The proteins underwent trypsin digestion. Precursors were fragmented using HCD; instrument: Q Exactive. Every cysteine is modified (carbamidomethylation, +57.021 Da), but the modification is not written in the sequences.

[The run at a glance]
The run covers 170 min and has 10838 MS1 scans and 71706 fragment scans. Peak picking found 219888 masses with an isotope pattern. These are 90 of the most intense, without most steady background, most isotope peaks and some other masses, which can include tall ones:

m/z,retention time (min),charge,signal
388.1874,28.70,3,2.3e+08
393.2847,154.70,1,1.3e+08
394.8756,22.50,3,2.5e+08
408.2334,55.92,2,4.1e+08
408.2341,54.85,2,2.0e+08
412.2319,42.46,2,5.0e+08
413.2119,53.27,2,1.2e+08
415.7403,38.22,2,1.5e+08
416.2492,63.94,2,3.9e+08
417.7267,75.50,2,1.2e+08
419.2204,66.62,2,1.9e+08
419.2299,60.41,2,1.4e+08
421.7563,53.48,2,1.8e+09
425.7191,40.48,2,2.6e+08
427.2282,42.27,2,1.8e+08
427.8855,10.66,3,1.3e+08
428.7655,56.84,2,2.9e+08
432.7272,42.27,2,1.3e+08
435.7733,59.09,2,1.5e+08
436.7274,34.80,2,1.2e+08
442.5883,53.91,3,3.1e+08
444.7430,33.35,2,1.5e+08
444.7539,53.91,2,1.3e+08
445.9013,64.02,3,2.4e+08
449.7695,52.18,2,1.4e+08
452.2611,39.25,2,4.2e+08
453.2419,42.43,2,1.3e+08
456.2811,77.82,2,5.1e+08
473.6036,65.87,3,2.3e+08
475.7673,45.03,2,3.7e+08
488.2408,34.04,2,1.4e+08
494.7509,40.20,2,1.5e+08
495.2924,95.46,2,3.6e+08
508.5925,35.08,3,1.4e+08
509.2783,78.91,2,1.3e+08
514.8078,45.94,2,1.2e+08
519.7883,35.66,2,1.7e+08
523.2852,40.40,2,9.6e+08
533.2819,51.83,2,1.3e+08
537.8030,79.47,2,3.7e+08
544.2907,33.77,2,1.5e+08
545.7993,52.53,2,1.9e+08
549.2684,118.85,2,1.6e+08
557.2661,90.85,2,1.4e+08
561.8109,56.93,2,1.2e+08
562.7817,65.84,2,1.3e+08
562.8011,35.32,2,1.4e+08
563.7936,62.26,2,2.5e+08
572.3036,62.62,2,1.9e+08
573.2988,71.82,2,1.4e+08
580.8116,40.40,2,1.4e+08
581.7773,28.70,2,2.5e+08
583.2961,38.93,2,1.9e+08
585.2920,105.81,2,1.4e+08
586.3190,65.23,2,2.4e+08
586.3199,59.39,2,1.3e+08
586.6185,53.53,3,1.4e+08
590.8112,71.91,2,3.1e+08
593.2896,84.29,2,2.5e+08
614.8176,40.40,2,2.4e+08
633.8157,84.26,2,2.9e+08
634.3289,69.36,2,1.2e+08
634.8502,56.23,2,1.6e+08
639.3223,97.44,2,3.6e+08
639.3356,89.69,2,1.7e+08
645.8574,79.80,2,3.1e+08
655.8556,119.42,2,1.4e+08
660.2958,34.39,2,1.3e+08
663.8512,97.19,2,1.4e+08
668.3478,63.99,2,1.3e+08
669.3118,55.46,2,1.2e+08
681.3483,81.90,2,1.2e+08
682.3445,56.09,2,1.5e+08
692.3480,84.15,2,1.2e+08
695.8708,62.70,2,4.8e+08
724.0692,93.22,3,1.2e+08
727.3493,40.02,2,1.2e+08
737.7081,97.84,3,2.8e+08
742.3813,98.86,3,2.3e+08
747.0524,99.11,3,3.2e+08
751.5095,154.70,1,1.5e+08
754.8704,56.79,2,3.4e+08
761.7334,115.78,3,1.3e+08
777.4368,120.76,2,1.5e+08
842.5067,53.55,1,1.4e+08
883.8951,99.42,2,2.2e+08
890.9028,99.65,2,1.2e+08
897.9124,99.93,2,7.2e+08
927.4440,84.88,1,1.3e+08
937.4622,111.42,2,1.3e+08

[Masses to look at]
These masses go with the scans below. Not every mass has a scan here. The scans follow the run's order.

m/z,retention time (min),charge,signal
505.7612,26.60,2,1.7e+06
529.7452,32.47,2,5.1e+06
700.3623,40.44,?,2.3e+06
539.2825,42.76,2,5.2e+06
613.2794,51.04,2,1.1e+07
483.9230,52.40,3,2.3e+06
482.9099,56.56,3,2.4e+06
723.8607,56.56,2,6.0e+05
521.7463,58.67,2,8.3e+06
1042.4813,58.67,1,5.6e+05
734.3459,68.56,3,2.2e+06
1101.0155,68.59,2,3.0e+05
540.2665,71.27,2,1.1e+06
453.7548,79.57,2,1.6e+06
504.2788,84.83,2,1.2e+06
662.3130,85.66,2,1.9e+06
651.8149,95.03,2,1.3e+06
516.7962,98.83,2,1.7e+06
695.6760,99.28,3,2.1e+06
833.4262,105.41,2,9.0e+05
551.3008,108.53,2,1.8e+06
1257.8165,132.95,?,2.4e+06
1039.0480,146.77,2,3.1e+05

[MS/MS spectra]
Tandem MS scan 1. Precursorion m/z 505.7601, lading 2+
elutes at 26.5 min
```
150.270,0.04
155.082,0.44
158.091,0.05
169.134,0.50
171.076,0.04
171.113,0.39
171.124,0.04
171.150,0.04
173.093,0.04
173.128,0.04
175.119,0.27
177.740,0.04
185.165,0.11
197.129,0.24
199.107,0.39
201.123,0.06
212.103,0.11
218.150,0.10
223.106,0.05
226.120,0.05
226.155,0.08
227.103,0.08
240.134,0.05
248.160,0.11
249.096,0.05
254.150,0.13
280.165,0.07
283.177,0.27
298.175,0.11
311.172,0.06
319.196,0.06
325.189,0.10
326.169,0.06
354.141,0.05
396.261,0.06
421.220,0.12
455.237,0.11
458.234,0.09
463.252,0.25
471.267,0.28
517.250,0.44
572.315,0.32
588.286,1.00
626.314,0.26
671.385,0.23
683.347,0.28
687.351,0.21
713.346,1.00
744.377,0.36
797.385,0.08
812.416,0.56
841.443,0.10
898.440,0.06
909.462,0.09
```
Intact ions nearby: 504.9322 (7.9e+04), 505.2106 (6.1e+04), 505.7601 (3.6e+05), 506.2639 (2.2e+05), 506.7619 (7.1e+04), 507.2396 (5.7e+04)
Likeliest peptide: TPVSYGSATK
Certainty: 99%
Identified fragments: 248.160 -> y2; 319.196 -> y3; 463.252 -> y5; 626.314 -> y6; 713.346 -> y7; 812.416 -> y8; 909.462 -> y9; 455.237 -> y9^2; 199.107 -> b2; 298.175 -> b3; 280.165 -> b3-H2O; 171.113 -> a2

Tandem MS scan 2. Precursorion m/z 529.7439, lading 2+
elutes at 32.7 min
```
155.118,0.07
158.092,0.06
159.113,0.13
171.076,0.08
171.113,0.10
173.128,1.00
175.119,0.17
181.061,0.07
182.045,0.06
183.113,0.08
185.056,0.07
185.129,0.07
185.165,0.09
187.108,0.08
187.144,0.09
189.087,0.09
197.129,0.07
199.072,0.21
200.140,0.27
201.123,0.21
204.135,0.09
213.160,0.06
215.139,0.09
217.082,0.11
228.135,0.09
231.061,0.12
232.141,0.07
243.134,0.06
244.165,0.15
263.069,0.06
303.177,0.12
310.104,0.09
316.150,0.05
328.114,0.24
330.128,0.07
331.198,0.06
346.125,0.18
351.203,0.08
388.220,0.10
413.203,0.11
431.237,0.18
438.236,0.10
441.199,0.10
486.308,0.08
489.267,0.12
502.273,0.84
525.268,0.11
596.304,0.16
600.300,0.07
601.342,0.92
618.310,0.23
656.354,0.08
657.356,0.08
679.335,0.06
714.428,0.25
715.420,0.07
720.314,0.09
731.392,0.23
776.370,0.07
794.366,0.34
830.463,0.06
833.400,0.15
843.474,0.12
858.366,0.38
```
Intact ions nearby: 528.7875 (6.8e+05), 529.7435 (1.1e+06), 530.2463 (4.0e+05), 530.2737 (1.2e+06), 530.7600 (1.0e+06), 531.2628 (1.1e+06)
Likeliest peptide: TVDM(ox)ASSFGK
Certainty: 99%
Identified fragments: 204.135 -> y2; 351.203 -> y3; 438.236 -> y4; 525.268 -> y5; 596.304 -> y6; 858.366 -> y8; 201.123 -> b2; 316.150 -> b3; 187.108 -> y2-NH3; 794.366 -> y8-CH4SO; 183.113 -> b2-H2O; 173.128 -> a2

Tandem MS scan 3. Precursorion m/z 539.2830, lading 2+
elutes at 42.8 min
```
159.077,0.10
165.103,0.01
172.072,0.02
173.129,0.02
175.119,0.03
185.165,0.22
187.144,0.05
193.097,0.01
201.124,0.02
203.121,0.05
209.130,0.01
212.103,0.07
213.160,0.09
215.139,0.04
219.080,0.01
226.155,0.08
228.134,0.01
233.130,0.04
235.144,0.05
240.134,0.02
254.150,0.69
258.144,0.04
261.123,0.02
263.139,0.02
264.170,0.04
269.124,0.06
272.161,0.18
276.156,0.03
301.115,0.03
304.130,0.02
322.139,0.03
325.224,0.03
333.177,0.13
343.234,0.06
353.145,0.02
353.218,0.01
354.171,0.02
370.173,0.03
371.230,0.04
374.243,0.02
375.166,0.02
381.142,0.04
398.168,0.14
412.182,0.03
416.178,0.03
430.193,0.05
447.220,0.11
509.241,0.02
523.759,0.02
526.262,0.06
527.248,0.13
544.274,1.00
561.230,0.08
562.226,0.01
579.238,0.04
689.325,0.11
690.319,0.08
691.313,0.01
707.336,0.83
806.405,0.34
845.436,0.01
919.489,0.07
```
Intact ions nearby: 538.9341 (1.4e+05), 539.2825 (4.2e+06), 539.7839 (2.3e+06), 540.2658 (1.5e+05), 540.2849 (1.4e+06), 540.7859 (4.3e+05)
Likeliest peptide: GTLVYPNGEK
Certainty: 99%
Identified fragments: 276.156 -> y2; 333.177 -> y3; 447.220 -> y4; 544.274 -> y5; 707.336 -> y6; 354.171 -> y6^2; 806.405 -> y7; 919.489 -> y8; 159.077 -> b2; 272.161 -> b3; 371.230 -> b4; 258.144 -> y2-H2O; 430.193 -> y4-NH3; 526.262 -> y5-H2O; 527.248 -> y5-NH3; 689.325 -> y6-H2O; 254.150 -> b3-H2O; 353.218 -> b4-H2O; 343.234 -> a4; 172.072 -> internal NG; 185.165 -> internal LV-CO; 187.144 -> internal TL-CO; 212.103 -> internal PN; 213.160 -> internal LV; 215.139 -> internal TL; 233.130 -> internal YP-CO; 235.144 -> internal VY-CO; 261.123 -> internal YP; 263.139 -> internal VY; 269.124 -> internal PNG; 301.115 -> internal NGE; 375.166 -> internal YPN; 398.168 -> internal PNGE

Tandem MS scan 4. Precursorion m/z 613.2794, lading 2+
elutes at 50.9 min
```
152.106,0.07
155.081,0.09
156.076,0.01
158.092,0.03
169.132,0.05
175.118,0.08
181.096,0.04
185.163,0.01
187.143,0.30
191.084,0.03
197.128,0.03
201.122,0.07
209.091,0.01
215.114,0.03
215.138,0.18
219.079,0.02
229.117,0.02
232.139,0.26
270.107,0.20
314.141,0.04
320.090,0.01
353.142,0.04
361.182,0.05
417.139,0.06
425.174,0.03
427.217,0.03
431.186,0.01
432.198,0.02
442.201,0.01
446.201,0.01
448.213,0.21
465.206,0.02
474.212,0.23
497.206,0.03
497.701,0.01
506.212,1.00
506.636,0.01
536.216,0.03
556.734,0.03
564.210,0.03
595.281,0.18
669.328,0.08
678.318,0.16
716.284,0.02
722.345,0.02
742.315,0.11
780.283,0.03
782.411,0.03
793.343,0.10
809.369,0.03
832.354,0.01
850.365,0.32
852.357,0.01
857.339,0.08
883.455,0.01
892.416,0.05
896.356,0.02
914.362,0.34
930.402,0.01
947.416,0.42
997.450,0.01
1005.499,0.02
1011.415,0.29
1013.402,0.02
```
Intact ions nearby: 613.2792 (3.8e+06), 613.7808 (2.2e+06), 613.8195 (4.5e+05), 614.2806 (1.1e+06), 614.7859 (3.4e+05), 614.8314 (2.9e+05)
Likeliest peptide: LTPGDM(ox)FSEGR
Certainty: 99%
Identified fragments: 175.118 -> y1; 232.139 -> y2; 361.182 -> y3; 448.213 -> y4; 595.281 -> y5; 742.315 -> y6; 857.339 -> y7; 914.362 -> y8; 1011.415 -> y9; 506.212 -> y9^2; 556.734 -> y10^2; 215.138 -> b2; 158.092 -> y1-NH3; 215.114 -> y2-NH3; 431.186 -> y4-NH3; 678.318 -> y6-CH4SO; 793.343 -> y7-CH4SO; 850.365 -> y8-CH4SO; 896.356 -> y8-H2O; 947.416 -> y9-CH4SO; 474.212 -> y9-CH4SO^2; 497.206 -> y9-H2O^2; 497.701 -> y9-NH3^2; 197.128 -> b2-H2O; 187.143 -> a2; 155.081 -> internal PG; 270.107 -> internal PGD; 320.090 -> internal GDM(ox); 417.139 -> internal PGDM(ox); 564.210 -> internal PGDM(ox)F

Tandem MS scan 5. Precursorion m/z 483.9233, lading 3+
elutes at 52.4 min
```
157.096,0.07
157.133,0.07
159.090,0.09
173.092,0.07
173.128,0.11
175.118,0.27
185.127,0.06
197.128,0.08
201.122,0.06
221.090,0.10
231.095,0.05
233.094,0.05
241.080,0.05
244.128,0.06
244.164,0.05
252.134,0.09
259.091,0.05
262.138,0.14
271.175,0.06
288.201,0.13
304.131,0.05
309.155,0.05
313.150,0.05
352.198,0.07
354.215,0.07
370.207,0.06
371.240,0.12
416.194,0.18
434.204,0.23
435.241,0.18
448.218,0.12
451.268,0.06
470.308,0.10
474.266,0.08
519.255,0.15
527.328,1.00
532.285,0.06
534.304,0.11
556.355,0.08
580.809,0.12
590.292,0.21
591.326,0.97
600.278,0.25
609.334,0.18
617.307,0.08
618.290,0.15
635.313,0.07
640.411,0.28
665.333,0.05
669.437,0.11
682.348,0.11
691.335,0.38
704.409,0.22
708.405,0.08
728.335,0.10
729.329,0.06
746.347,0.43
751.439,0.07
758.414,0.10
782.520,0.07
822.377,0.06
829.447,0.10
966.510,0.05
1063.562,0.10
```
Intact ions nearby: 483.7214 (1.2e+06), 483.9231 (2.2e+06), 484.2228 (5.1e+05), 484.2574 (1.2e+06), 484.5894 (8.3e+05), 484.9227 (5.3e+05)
Likeliest peptide: KGM(ox)TPSQIGVM(ox)LR
Certainty: 99%
Identified fragments: 175.118 -> y1; 288.201 -> y2; 435.241 -> y3; 534.304 -> y4; 591.326 -> y5; 704.409 -> y6; 434.204 -> b4; 618.290 -> b6; 746.347 -> b7; 271.175 -> y2-NH3; 371.240 -> y3-CH4SO; 470.308 -> y4-CH4SO; 527.328 -> y5-CH4SO; 640.411 -> y6-CH4SO; 370.207 -> b4-CH4SO; 416.194 -> b4-H2O; 600.278 -> b6-H2O; 682.348 -> b7-CH4SO; 728.335 -> b7-H2O; 590.292 -> a6; 304.131 -> internal GVM(ox); 313.150 -> internal PSQ

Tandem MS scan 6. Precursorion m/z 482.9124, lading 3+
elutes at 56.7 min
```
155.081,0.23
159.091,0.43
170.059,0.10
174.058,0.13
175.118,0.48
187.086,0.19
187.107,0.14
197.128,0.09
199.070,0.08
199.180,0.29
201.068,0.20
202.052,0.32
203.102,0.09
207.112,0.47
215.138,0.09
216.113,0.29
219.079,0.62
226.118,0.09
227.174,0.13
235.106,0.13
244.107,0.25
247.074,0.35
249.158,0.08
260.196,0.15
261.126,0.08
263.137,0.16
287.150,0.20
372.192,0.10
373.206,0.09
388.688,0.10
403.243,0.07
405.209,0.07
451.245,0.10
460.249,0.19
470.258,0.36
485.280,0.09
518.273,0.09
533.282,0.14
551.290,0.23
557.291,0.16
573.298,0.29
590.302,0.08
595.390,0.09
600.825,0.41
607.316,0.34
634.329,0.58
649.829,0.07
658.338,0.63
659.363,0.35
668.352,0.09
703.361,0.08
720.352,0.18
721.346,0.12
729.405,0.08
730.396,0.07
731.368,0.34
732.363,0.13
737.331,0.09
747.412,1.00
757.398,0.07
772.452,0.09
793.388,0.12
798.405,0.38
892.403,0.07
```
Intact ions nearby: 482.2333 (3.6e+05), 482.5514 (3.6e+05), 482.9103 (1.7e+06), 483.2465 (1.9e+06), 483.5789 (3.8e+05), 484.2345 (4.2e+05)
Likeliest peptide: MDVFRPQPATER
Certainty: 90%
Identified fragments: 175.118 -> y1; 405.209 -> y3; 573.298 -> y5; 287.150 -> y5^2; 798.405 -> y7; 551.290 -> y9^2; 600.825 -> y10^2; 658.338 -> y11^2; 247.074 -> b2; 649.829 -> y11-NH3^2; 219.079 -> a2; 403.243 -> internal VFR; 518.273 -> internal DVFR

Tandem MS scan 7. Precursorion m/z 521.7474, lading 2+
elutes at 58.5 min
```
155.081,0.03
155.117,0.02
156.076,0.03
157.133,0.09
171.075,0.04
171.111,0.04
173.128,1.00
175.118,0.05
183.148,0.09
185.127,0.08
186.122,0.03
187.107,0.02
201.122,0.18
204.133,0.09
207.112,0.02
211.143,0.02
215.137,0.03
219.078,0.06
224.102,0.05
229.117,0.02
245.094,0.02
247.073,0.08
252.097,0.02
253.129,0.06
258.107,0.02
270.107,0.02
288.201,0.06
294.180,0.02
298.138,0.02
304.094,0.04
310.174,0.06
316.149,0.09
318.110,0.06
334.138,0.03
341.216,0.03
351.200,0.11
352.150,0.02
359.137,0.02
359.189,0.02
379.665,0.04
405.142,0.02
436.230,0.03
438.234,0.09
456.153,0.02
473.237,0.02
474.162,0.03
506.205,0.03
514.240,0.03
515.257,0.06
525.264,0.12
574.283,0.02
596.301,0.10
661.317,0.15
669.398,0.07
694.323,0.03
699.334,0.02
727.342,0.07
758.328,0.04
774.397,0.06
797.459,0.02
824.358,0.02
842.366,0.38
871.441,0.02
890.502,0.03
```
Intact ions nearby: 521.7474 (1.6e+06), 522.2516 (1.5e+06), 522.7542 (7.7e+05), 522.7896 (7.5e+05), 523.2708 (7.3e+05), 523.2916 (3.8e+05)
Against scan 2, the neutral mass is about 15.99 Da lighter. Recurring here: scan 2's b2, b3, y2, y3, y4, y5 and y6. Shifted by that mass: scan 2's y8 to 842.366.
Likeliest peptide: TVDMASSFGK
Certainty: 99%
Identified fragments: 204.133 -> y2; 351.200 -> y3; 438.234 -> y4; 525.264 -> y5; 596.301 -> y6; 727.342 -> y7; 842.366 -> y8; 201.122 -> b2; 316.149 -> b3; 186.122 -> y2-H2O; 187.107 -> y2-NH3; 824.358 -> y8-H2O; 298.138 -> b3-H2O; 173.128 -> a2; 219.078 -> internal DM-CO; 247.073 -> internal DM; 318.110 -> internal DMA; 405.142 -> internal DMAS

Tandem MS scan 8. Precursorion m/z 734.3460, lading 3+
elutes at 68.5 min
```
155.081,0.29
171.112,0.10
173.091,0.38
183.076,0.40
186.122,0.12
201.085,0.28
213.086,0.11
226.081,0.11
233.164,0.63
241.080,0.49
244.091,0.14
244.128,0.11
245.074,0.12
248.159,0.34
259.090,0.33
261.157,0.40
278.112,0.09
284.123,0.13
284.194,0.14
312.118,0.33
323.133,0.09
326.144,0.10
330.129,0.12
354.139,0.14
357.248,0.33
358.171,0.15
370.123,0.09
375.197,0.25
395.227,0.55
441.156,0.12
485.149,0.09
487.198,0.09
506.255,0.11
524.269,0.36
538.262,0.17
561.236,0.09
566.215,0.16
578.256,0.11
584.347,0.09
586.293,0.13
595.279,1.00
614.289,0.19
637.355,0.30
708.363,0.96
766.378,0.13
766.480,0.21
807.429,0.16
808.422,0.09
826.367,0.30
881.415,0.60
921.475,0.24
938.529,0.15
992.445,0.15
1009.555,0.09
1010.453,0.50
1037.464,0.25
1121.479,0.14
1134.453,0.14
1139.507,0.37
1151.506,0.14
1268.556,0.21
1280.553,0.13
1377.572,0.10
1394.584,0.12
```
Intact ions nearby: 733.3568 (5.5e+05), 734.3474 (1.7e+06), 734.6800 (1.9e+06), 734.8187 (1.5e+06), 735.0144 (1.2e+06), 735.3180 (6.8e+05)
Likeliest peptide: FLSEHPDPNNENVIGYNNK
Certainty: 99%
Identified fragments: 375.197 -> y3; 538.262 -> y4; 595.279 -> y5; 708.363 -> y6; 807.429 -> y7; 921.475 -> y8; 261.157 -> b2; 614.289 -> b5; 826.367 -> b7; 1037.464 -> b9; 1151.506 -> b10; 1280.553 -> b11; 1394.584 -> b12; 244.128 -> y2-NH3; 358.171 -> y3-NH3; 578.256 -> y5-NH3; 1377.572 -> b12-NH3; 233.164 -> a2; 586.293 -> a5; 326.144 -> internal PNN; 354.139 -> internal SEH

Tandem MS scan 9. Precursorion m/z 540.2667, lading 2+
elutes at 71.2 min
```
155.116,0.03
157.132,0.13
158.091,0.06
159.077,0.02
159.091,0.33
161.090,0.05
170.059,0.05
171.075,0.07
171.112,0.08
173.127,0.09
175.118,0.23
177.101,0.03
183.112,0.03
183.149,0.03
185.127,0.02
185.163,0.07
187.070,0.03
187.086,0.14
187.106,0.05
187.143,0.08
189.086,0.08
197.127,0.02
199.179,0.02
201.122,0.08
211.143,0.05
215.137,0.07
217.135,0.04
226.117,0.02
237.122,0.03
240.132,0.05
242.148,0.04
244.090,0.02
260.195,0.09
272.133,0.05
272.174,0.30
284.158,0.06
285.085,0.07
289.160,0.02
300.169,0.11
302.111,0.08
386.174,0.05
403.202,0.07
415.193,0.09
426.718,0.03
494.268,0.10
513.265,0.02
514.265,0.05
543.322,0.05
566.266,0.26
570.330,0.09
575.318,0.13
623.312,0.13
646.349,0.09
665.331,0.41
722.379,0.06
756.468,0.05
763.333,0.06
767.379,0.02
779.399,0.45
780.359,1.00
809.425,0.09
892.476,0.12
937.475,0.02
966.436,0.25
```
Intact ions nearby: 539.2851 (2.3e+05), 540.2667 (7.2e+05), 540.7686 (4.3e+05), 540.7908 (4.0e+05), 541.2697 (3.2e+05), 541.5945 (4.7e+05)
Likeliest peptide: IWDVYNNR
Certainty: 99%
Identified fragments: 175.118 -> y1; 289.160 -> y2; 403.202 -> y3; 566.266 -> y4; 665.331 -> y5; 780.359 -> y6; 966.436 -> y7; 300.169 -> b2; 415.193 -> b3; 514.265 -> b4; 158.091 -> y1-NH3; 272.133 -> y2-NH3; 386.174 -> y3-NH3; 763.333 -> y6-NH3; 272.174 -> a2; 302.111 -> internal WD; 159.091 -> imm. W

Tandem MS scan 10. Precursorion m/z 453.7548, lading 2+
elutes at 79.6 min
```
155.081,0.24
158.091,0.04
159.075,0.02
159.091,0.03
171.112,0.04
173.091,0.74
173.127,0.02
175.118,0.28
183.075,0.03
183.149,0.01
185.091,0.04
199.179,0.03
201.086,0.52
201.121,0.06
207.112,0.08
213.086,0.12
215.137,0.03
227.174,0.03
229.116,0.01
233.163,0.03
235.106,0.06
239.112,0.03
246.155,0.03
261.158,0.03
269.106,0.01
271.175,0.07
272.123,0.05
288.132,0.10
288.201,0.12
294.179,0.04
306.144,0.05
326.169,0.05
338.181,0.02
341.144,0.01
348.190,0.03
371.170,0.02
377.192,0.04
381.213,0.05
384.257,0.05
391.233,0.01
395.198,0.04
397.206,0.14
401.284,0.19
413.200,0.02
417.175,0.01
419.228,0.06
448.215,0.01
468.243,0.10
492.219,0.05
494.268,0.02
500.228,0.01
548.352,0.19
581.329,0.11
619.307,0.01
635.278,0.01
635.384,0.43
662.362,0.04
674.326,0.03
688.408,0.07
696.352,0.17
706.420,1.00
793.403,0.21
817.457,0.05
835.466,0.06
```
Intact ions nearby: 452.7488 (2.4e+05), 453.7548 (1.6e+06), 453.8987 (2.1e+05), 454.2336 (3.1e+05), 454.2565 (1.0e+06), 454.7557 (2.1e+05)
Likeliest peptide: AEASFLLR
Certainty: 99%
Identified fragments: 175.118 -> y1; 288.201 -> y2; 401.284 -> y3; 548.352 -> y4; 635.384 -> y5; 706.420 -> y6; 835.466 -> y7; 201.086 -> b2; 272.123 -> b3; 619.307 -> b6; 158.091 -> y1-NH3; 271.175 -> y2-NH3; 384.257 -> y3-NH3; 688.408 -> y6-H2O; 817.457 -> y7-H2O; 183.075 -> b2-H2O; 341.144 -> b4-H2O; 173.091 -> a2; 159.075 -> internal AS; 199.179 -> internal LL-CO; 207.112 -> internal SF-CO; 227.174 -> internal LL; 233.163 -> internal FL-CO; 235.106 -> internal SF; 261.158 -> internal FL; 288.132 -> internal ASF-H2O; 306.144 -> internal ASF; 348.190 -> internal SFL; 419.228 -> internal ASFL

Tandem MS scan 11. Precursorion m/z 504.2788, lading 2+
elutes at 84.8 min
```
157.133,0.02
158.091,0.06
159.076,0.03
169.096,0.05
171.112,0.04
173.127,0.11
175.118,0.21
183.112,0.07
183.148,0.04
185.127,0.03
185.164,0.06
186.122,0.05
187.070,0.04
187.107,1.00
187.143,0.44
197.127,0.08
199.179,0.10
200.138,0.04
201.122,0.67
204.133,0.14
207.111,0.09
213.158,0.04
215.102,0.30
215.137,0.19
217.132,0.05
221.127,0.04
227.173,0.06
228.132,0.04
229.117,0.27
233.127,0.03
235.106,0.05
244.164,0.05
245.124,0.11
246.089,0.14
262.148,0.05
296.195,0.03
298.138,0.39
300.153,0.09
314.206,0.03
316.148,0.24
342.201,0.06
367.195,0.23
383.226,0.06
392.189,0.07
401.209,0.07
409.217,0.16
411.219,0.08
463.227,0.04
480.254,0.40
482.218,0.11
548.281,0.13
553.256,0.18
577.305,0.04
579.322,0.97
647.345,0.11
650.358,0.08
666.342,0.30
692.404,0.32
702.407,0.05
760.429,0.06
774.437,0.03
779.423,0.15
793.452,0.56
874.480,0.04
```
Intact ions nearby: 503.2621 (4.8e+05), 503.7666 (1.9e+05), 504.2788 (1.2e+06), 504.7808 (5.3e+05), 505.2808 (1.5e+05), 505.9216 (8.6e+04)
Likeliest peptide: DVTIVAFSR
Certainty: 99%
Identified fragments: 175.118 -> y1; 262.148 -> y2; 409.217 -> y3; 480.254 -> y4; 579.322 -> y5; 692.404 -> y6; 793.452 -> y7; 215.102 -> b2; 316.148 -> b3; 158.091 -> y1-NH3; 245.124 -> y2-NH3; 392.189 -> y3-NH3; 463.227 -> y4-NH3; 298.138 -> b3-H2O; 411.219 -> b4-H2O; 187.107 -> a2; 171.112 -> internal VA; 173.127 -> internal VT-CO; 183.112 -> internal VT-H2O; 185.164 -> internal IV-CO; 187.143 -> internal TI-CO; 197.127 -> internal TI-H2O; 201.122 -> internal VT; 207.111 -> internal FS-CO; 213.158 -> internal IV; 215.137 -> internal TI; 235.106 -> internal FS; 296.195 -> internal VTI-H2O; 314.206 -> internal VTI

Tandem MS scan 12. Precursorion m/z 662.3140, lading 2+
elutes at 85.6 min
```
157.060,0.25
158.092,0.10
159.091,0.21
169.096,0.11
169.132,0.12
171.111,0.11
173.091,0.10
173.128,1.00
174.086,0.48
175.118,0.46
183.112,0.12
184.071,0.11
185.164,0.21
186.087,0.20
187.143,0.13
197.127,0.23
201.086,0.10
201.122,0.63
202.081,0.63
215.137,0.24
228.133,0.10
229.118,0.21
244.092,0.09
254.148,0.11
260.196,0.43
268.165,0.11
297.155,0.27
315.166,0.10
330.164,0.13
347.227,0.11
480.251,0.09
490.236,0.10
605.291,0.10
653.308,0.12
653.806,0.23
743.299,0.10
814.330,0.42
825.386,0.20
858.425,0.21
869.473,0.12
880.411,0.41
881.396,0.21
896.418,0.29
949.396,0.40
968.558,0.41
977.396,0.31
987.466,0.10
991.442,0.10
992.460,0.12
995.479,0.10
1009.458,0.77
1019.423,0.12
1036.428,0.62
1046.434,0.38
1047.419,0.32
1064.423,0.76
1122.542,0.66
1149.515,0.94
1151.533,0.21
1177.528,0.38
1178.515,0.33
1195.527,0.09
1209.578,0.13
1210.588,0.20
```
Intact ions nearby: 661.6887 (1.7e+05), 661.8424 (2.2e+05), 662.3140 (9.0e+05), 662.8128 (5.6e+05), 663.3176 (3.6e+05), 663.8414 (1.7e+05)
Likeliest peptide: NSLENYAYSLK plus a sodium ion in place of a proton (+21.982 Da), site not determined
Certainty: 90%
Identified fragments: 260.196 -> y2; 347.227 -> y3; 858.425 -> y7; 1009.458 -> y8; 1122.542 -> y9; 1209.578 -> y10; 605.291 -> y10^2; 202.081 -> b2; 315.166 -> b3; 743.299 -> b6; 814.330 -> b7; 977.396 -> b8; 1064.423 -> b9; 1177.528 -> b10; 991.442 -> y8-H2O; 184.071 -> b2-H2O; 297.155 -> b3-H2O; 1046.434 -> b9-H2O; 1047.419 -> b9-NH3; 174.086 -> a2; 949.396 -> a8; 1036.428 -> a9; 1149.515 -> a10; 653.308 -> precursor-H2O^2; 653.806 -> precursor-NH3^2; 173.128 -> internal SL-CO; 183.112 -> internal SL-H2O; 201.122 -> internal SL

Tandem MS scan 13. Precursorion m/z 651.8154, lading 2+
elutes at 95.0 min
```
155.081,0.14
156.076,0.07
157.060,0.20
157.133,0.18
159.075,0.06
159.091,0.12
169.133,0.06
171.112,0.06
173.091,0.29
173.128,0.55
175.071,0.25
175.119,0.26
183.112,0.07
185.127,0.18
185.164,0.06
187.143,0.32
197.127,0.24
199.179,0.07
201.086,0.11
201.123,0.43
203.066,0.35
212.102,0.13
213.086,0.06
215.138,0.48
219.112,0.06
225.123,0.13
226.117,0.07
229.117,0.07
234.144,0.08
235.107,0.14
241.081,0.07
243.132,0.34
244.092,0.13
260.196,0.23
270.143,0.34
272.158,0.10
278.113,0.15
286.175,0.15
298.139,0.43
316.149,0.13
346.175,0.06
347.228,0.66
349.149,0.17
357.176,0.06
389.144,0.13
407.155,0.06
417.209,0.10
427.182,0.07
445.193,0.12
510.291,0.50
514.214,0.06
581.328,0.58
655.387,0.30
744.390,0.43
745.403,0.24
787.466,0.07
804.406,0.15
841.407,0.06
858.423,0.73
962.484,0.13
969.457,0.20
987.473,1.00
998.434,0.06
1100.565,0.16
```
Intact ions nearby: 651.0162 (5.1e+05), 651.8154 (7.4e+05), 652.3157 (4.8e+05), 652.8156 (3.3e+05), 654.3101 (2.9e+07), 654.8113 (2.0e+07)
Likeliest peptide: N(deam)SLENYAYSLK
Certainty: 98%
Identified fragments: 260.196 -> y2; 347.228 -> y3; 510.291 -> y4; 581.328 -> y5; 744.390 -> y6; 987.473 -> y8; 1100.565 -> y9; 203.066 -> b2; 316.149 -> b3; 445.193 -> b4; 841.407 -> y7-NH3; 969.457 -> y8-H2O; 298.139 -> b3-H2O; 427.182 -> b4-H2O; 175.071 -> a2; 173.128 -> internal SL-CO; 183.112 -> internal SL-H2O; 201.123 -> internal SL; 215.138 -> internal LE-CO; 225.123 -> internal LE-H2O; 235.107 -> internal YA; 243.132 -> internal LE; 244.092 -> internal EN; 278.113 -> internal NY; 349.149 -> internal NYA; 357.176 -> internal LEN; 389.144 -> internal ENY-H2O; 407.155 -> internal ENY

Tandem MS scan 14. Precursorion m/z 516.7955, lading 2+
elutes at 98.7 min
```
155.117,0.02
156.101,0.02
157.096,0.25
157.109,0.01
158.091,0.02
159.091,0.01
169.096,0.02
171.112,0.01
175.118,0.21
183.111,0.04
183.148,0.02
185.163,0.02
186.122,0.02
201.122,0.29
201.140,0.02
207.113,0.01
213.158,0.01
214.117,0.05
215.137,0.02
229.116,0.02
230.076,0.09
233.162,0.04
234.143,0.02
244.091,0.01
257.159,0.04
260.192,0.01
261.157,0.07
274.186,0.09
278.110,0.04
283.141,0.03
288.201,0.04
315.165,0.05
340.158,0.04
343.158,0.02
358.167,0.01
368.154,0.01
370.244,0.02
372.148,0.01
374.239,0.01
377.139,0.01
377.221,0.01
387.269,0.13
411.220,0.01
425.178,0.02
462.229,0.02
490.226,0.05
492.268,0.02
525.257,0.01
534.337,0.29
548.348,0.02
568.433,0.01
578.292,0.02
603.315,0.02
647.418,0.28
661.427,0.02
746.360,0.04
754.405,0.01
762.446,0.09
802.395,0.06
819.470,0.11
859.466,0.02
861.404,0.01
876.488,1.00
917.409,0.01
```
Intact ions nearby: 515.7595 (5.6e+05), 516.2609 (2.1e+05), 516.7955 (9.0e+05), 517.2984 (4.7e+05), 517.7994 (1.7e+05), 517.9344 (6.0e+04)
Likeliest peptide: GVGGDLFIVR
Certainty: 99%
Identified fragments: 175.118 -> y1; 274.186 -> y2; 387.269 -> y3; 534.337 -> y4; 647.418 -> y5; 762.446 -> y6; 819.470 -> y7; 876.488 -> y8; 157.096 -> b2; 214.117 -> b3; 157.109 -> y1-H2O; 158.091 -> y1-NH3; 257.159 -> y2-NH3; 370.244 -> y3-NH3; 859.466 -> y8-NH3; 368.154 -> b5-H2O; 186.122 -> a3; 185.163 -> internal IV-CO; 201.122 -> internal DL-CO; 213.158 -> internal IV; 229.116 -> internal DL; 230.076 -> internal GGD; 233.162 -> internal LF-CO; 261.157 -> internal LF; 343.158 -> internal GGDL; 374.239 -> internal LFI

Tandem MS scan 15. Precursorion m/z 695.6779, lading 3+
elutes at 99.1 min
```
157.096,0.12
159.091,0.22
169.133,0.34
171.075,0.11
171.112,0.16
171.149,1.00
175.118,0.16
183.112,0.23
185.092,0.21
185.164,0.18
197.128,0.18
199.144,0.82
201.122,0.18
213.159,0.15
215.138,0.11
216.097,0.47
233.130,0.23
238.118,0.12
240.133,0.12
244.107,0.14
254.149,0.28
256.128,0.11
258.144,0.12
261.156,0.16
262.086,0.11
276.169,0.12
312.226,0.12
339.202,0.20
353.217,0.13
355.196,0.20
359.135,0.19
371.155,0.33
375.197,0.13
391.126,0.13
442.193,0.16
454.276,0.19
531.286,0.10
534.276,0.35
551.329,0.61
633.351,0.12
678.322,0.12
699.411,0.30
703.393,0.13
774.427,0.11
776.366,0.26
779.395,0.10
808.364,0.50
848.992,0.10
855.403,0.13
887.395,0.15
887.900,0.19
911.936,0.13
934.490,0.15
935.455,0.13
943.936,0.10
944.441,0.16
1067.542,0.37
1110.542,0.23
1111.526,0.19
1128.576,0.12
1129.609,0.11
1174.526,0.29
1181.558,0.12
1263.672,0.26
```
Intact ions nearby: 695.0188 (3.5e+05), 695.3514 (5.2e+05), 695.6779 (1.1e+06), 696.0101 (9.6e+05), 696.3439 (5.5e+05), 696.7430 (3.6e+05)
Likeliest peptide: VVISAPSADAPMFVM(ox)GVNNK, carrying a sodium ion in place of a proton (+21.982 Da) at an undetermined site
Certainty: 40%
Identified fragments: 261.156 -> y2; 375.197 -> y3; 531.286 -> y5; 678.322 -> y6; 808.364 -> y15^2; 887.395 -> y17^2; 943.936 -> y18^2; 199.144 -> b2; 312.226 -> b3; 776.366 -> y15-CH4SO^2; 855.403 -> y17-CH4SO^2; 911.936 -> y18-CH4SO^2; 171.149 -> a2; 238.118 -> internal SAP-H2O; 256.128 -> internal SAP; 887.900 -> y17^2 iso1; 944.441 -> y18^2 iso1

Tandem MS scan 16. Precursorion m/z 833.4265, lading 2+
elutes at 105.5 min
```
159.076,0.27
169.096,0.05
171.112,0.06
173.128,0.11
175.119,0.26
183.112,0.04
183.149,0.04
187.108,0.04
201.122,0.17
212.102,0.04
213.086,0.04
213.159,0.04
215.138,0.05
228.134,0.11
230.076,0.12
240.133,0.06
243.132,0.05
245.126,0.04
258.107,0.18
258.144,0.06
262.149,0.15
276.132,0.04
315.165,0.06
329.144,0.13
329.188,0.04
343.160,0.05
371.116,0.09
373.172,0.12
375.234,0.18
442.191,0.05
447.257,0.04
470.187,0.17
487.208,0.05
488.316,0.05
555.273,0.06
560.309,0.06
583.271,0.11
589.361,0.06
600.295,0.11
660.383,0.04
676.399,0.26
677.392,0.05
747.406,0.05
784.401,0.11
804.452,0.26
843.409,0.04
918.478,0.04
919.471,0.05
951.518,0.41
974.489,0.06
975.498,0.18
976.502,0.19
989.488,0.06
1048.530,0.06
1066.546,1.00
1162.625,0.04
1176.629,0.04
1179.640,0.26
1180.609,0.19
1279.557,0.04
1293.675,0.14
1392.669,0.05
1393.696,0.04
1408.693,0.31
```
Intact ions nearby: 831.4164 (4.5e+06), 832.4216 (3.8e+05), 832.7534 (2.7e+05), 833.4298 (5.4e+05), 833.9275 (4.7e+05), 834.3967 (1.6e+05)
Likeliest peptide: SAVDNIDFQSTILSR
Certainty: 99%
Identified fragments: 175.119 -> y1; 262.149 -> y2; 375.234 -> y3; 488.316 -> y4; 589.361 -> y5; 676.399 -> y6; 804.452 -> y7; 951.518 -> y8; 1066.546 -> y9; 1179.640 -> y10; 1293.675 -> y11; 1408.693 -> y12; 159.076 -> b2; 258.144 -> b3; 373.172 -> b4; 487.208 -> b5; 600.295 -> b6; 245.126 -> y2-NH3; 1048.530 -> y9-H2O; 240.133 -> b3-H2O; 470.187 -> b5-NH3; 583.271 -> b6-NH3; 171.112 -> internal AV; 173.128 -> internal LS-CO; 183.112 -> internal LS-H2O; 201.122 -> internal LS; 215.138 -> internal TI; 228.134 -> internal NI; 230.076 -> internal DN; 276.132 -> internal FQ; 329.144 -> internal VDN; 343.160 -> internal DNI

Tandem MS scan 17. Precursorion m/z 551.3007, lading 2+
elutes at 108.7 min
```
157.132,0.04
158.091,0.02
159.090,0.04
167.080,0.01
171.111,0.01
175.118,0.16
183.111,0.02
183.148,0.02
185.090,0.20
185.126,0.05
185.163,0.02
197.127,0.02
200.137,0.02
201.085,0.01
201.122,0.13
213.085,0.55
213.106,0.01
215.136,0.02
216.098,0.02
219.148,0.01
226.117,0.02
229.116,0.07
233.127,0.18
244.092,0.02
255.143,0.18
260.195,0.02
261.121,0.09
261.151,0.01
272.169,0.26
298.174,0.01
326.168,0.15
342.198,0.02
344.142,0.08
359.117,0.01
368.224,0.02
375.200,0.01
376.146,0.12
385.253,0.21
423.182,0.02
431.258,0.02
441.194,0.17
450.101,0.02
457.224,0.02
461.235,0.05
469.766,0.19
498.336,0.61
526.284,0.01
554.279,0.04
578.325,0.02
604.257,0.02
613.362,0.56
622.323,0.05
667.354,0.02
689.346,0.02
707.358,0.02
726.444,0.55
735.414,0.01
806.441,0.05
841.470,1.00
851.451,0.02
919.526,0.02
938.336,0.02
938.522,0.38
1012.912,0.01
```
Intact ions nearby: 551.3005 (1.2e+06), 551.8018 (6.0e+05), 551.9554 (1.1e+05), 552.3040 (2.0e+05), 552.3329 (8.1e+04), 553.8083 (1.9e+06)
Likeliest peptide: EVM(ox)IDLIPR
Certainty: 95%
Identified fragments: 175.118 -> y1; 272.169 -> y2; 385.253 -> y3; 498.336 -> y4; 613.362 -> y5; 726.444 -> y6; 229.116 -> b2; 376.146 -> b3; 604.257 -> b5; 158.091 -> y1-NH3; 255.143 -> y2-NH3; 368.224 -> y3-NH3; 201.122 -> a2; 342.198 -> internal IDL

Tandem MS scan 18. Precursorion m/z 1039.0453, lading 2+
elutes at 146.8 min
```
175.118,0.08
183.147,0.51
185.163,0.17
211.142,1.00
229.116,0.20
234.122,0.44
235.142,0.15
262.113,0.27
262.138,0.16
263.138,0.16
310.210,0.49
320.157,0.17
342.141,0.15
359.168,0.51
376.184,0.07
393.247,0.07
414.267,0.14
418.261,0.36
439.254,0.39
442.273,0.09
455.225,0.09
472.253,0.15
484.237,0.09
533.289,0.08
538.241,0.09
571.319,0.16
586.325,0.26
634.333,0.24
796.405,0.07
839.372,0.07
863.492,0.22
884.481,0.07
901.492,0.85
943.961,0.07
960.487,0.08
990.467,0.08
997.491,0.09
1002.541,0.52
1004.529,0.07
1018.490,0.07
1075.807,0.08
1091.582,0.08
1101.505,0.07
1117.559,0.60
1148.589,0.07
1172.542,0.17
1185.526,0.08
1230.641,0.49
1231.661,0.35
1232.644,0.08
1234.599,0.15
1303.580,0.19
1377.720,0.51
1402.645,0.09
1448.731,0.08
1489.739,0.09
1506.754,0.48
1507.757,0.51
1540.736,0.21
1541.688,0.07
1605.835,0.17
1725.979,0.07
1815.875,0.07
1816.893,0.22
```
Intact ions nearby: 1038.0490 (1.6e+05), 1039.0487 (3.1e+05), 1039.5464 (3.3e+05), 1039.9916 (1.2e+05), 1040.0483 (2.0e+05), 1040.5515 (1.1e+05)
Likeliest peptide: NFPLVEFIDTPGLTDGTLK
Certainty: 99%
Identified fragments: 418.261 -> y4; 533.289 -> y5; 634.333 -> y6; 901.492 -> y9; 1002.541 -> y10; 1117.559 -> y11; 1230.641 -> y12; 1377.720 -> y13; 1506.754 -> y14; 1605.835 -> y15; 262.113 -> b2; 359.168 -> b3; 472.253 -> b4; 571.319 -> b5; 884.481 -> y9-NH3; 1489.739 -> y14-NH3; 342.141 -> b3-NH3; 455.225 -> b4-NH3; 234.122 -> a2; 183.147 -> internal PL-CO; 211.142 -> internal PL; 229.116 -> internal VE; 310.210 -> internal PLV; 376.184 -> internal VEF; 439.254 -> internal PLVE; 484.237 -> internal PGLTD; 1507.757 -> y14 iso1

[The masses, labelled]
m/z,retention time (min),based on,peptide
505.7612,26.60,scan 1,TPVSYGSATK
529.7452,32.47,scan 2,TVDM(ox)ASSFGK
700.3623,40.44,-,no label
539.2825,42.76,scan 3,GTLVYPNGEK
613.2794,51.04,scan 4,LTPGDM(ox)FSEGR
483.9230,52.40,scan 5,KGM(ox)TPSQIGVM(ox)LR
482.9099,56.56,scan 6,MDVFRPQPATER
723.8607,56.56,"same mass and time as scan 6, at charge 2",MDVFRPQPATER
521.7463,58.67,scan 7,TVDMASSFGK
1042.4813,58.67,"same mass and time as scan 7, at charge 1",TVDMASSFGK
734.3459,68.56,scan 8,FLSEHPDPNNENVIGYNNK
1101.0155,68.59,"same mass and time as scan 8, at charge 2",FLSEHPDPNNENVIGYNNK
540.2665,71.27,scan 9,IWDVYNNR
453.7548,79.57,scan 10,AEASFLLR
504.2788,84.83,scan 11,DVTIVAFSR
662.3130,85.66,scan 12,"NSLENYAYSLK and a sodium ion in place of a proton (+21.982 Da), position not fixed by the fragments"
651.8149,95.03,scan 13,N(deam)SLENYAYSLK
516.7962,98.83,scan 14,GVGGDLFIVR
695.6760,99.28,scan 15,VVISAPSADAPMFVM(ox)GVNNK with a sodium ion in place of a proton (+21.982 Da) (unlocalised) (only a guess)
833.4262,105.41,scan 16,SAVDNIDFQSTILSR
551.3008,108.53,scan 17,EVM(ox)IDLIPR
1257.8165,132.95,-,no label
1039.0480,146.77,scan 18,NFPLVEFIDTPGLTDGTLK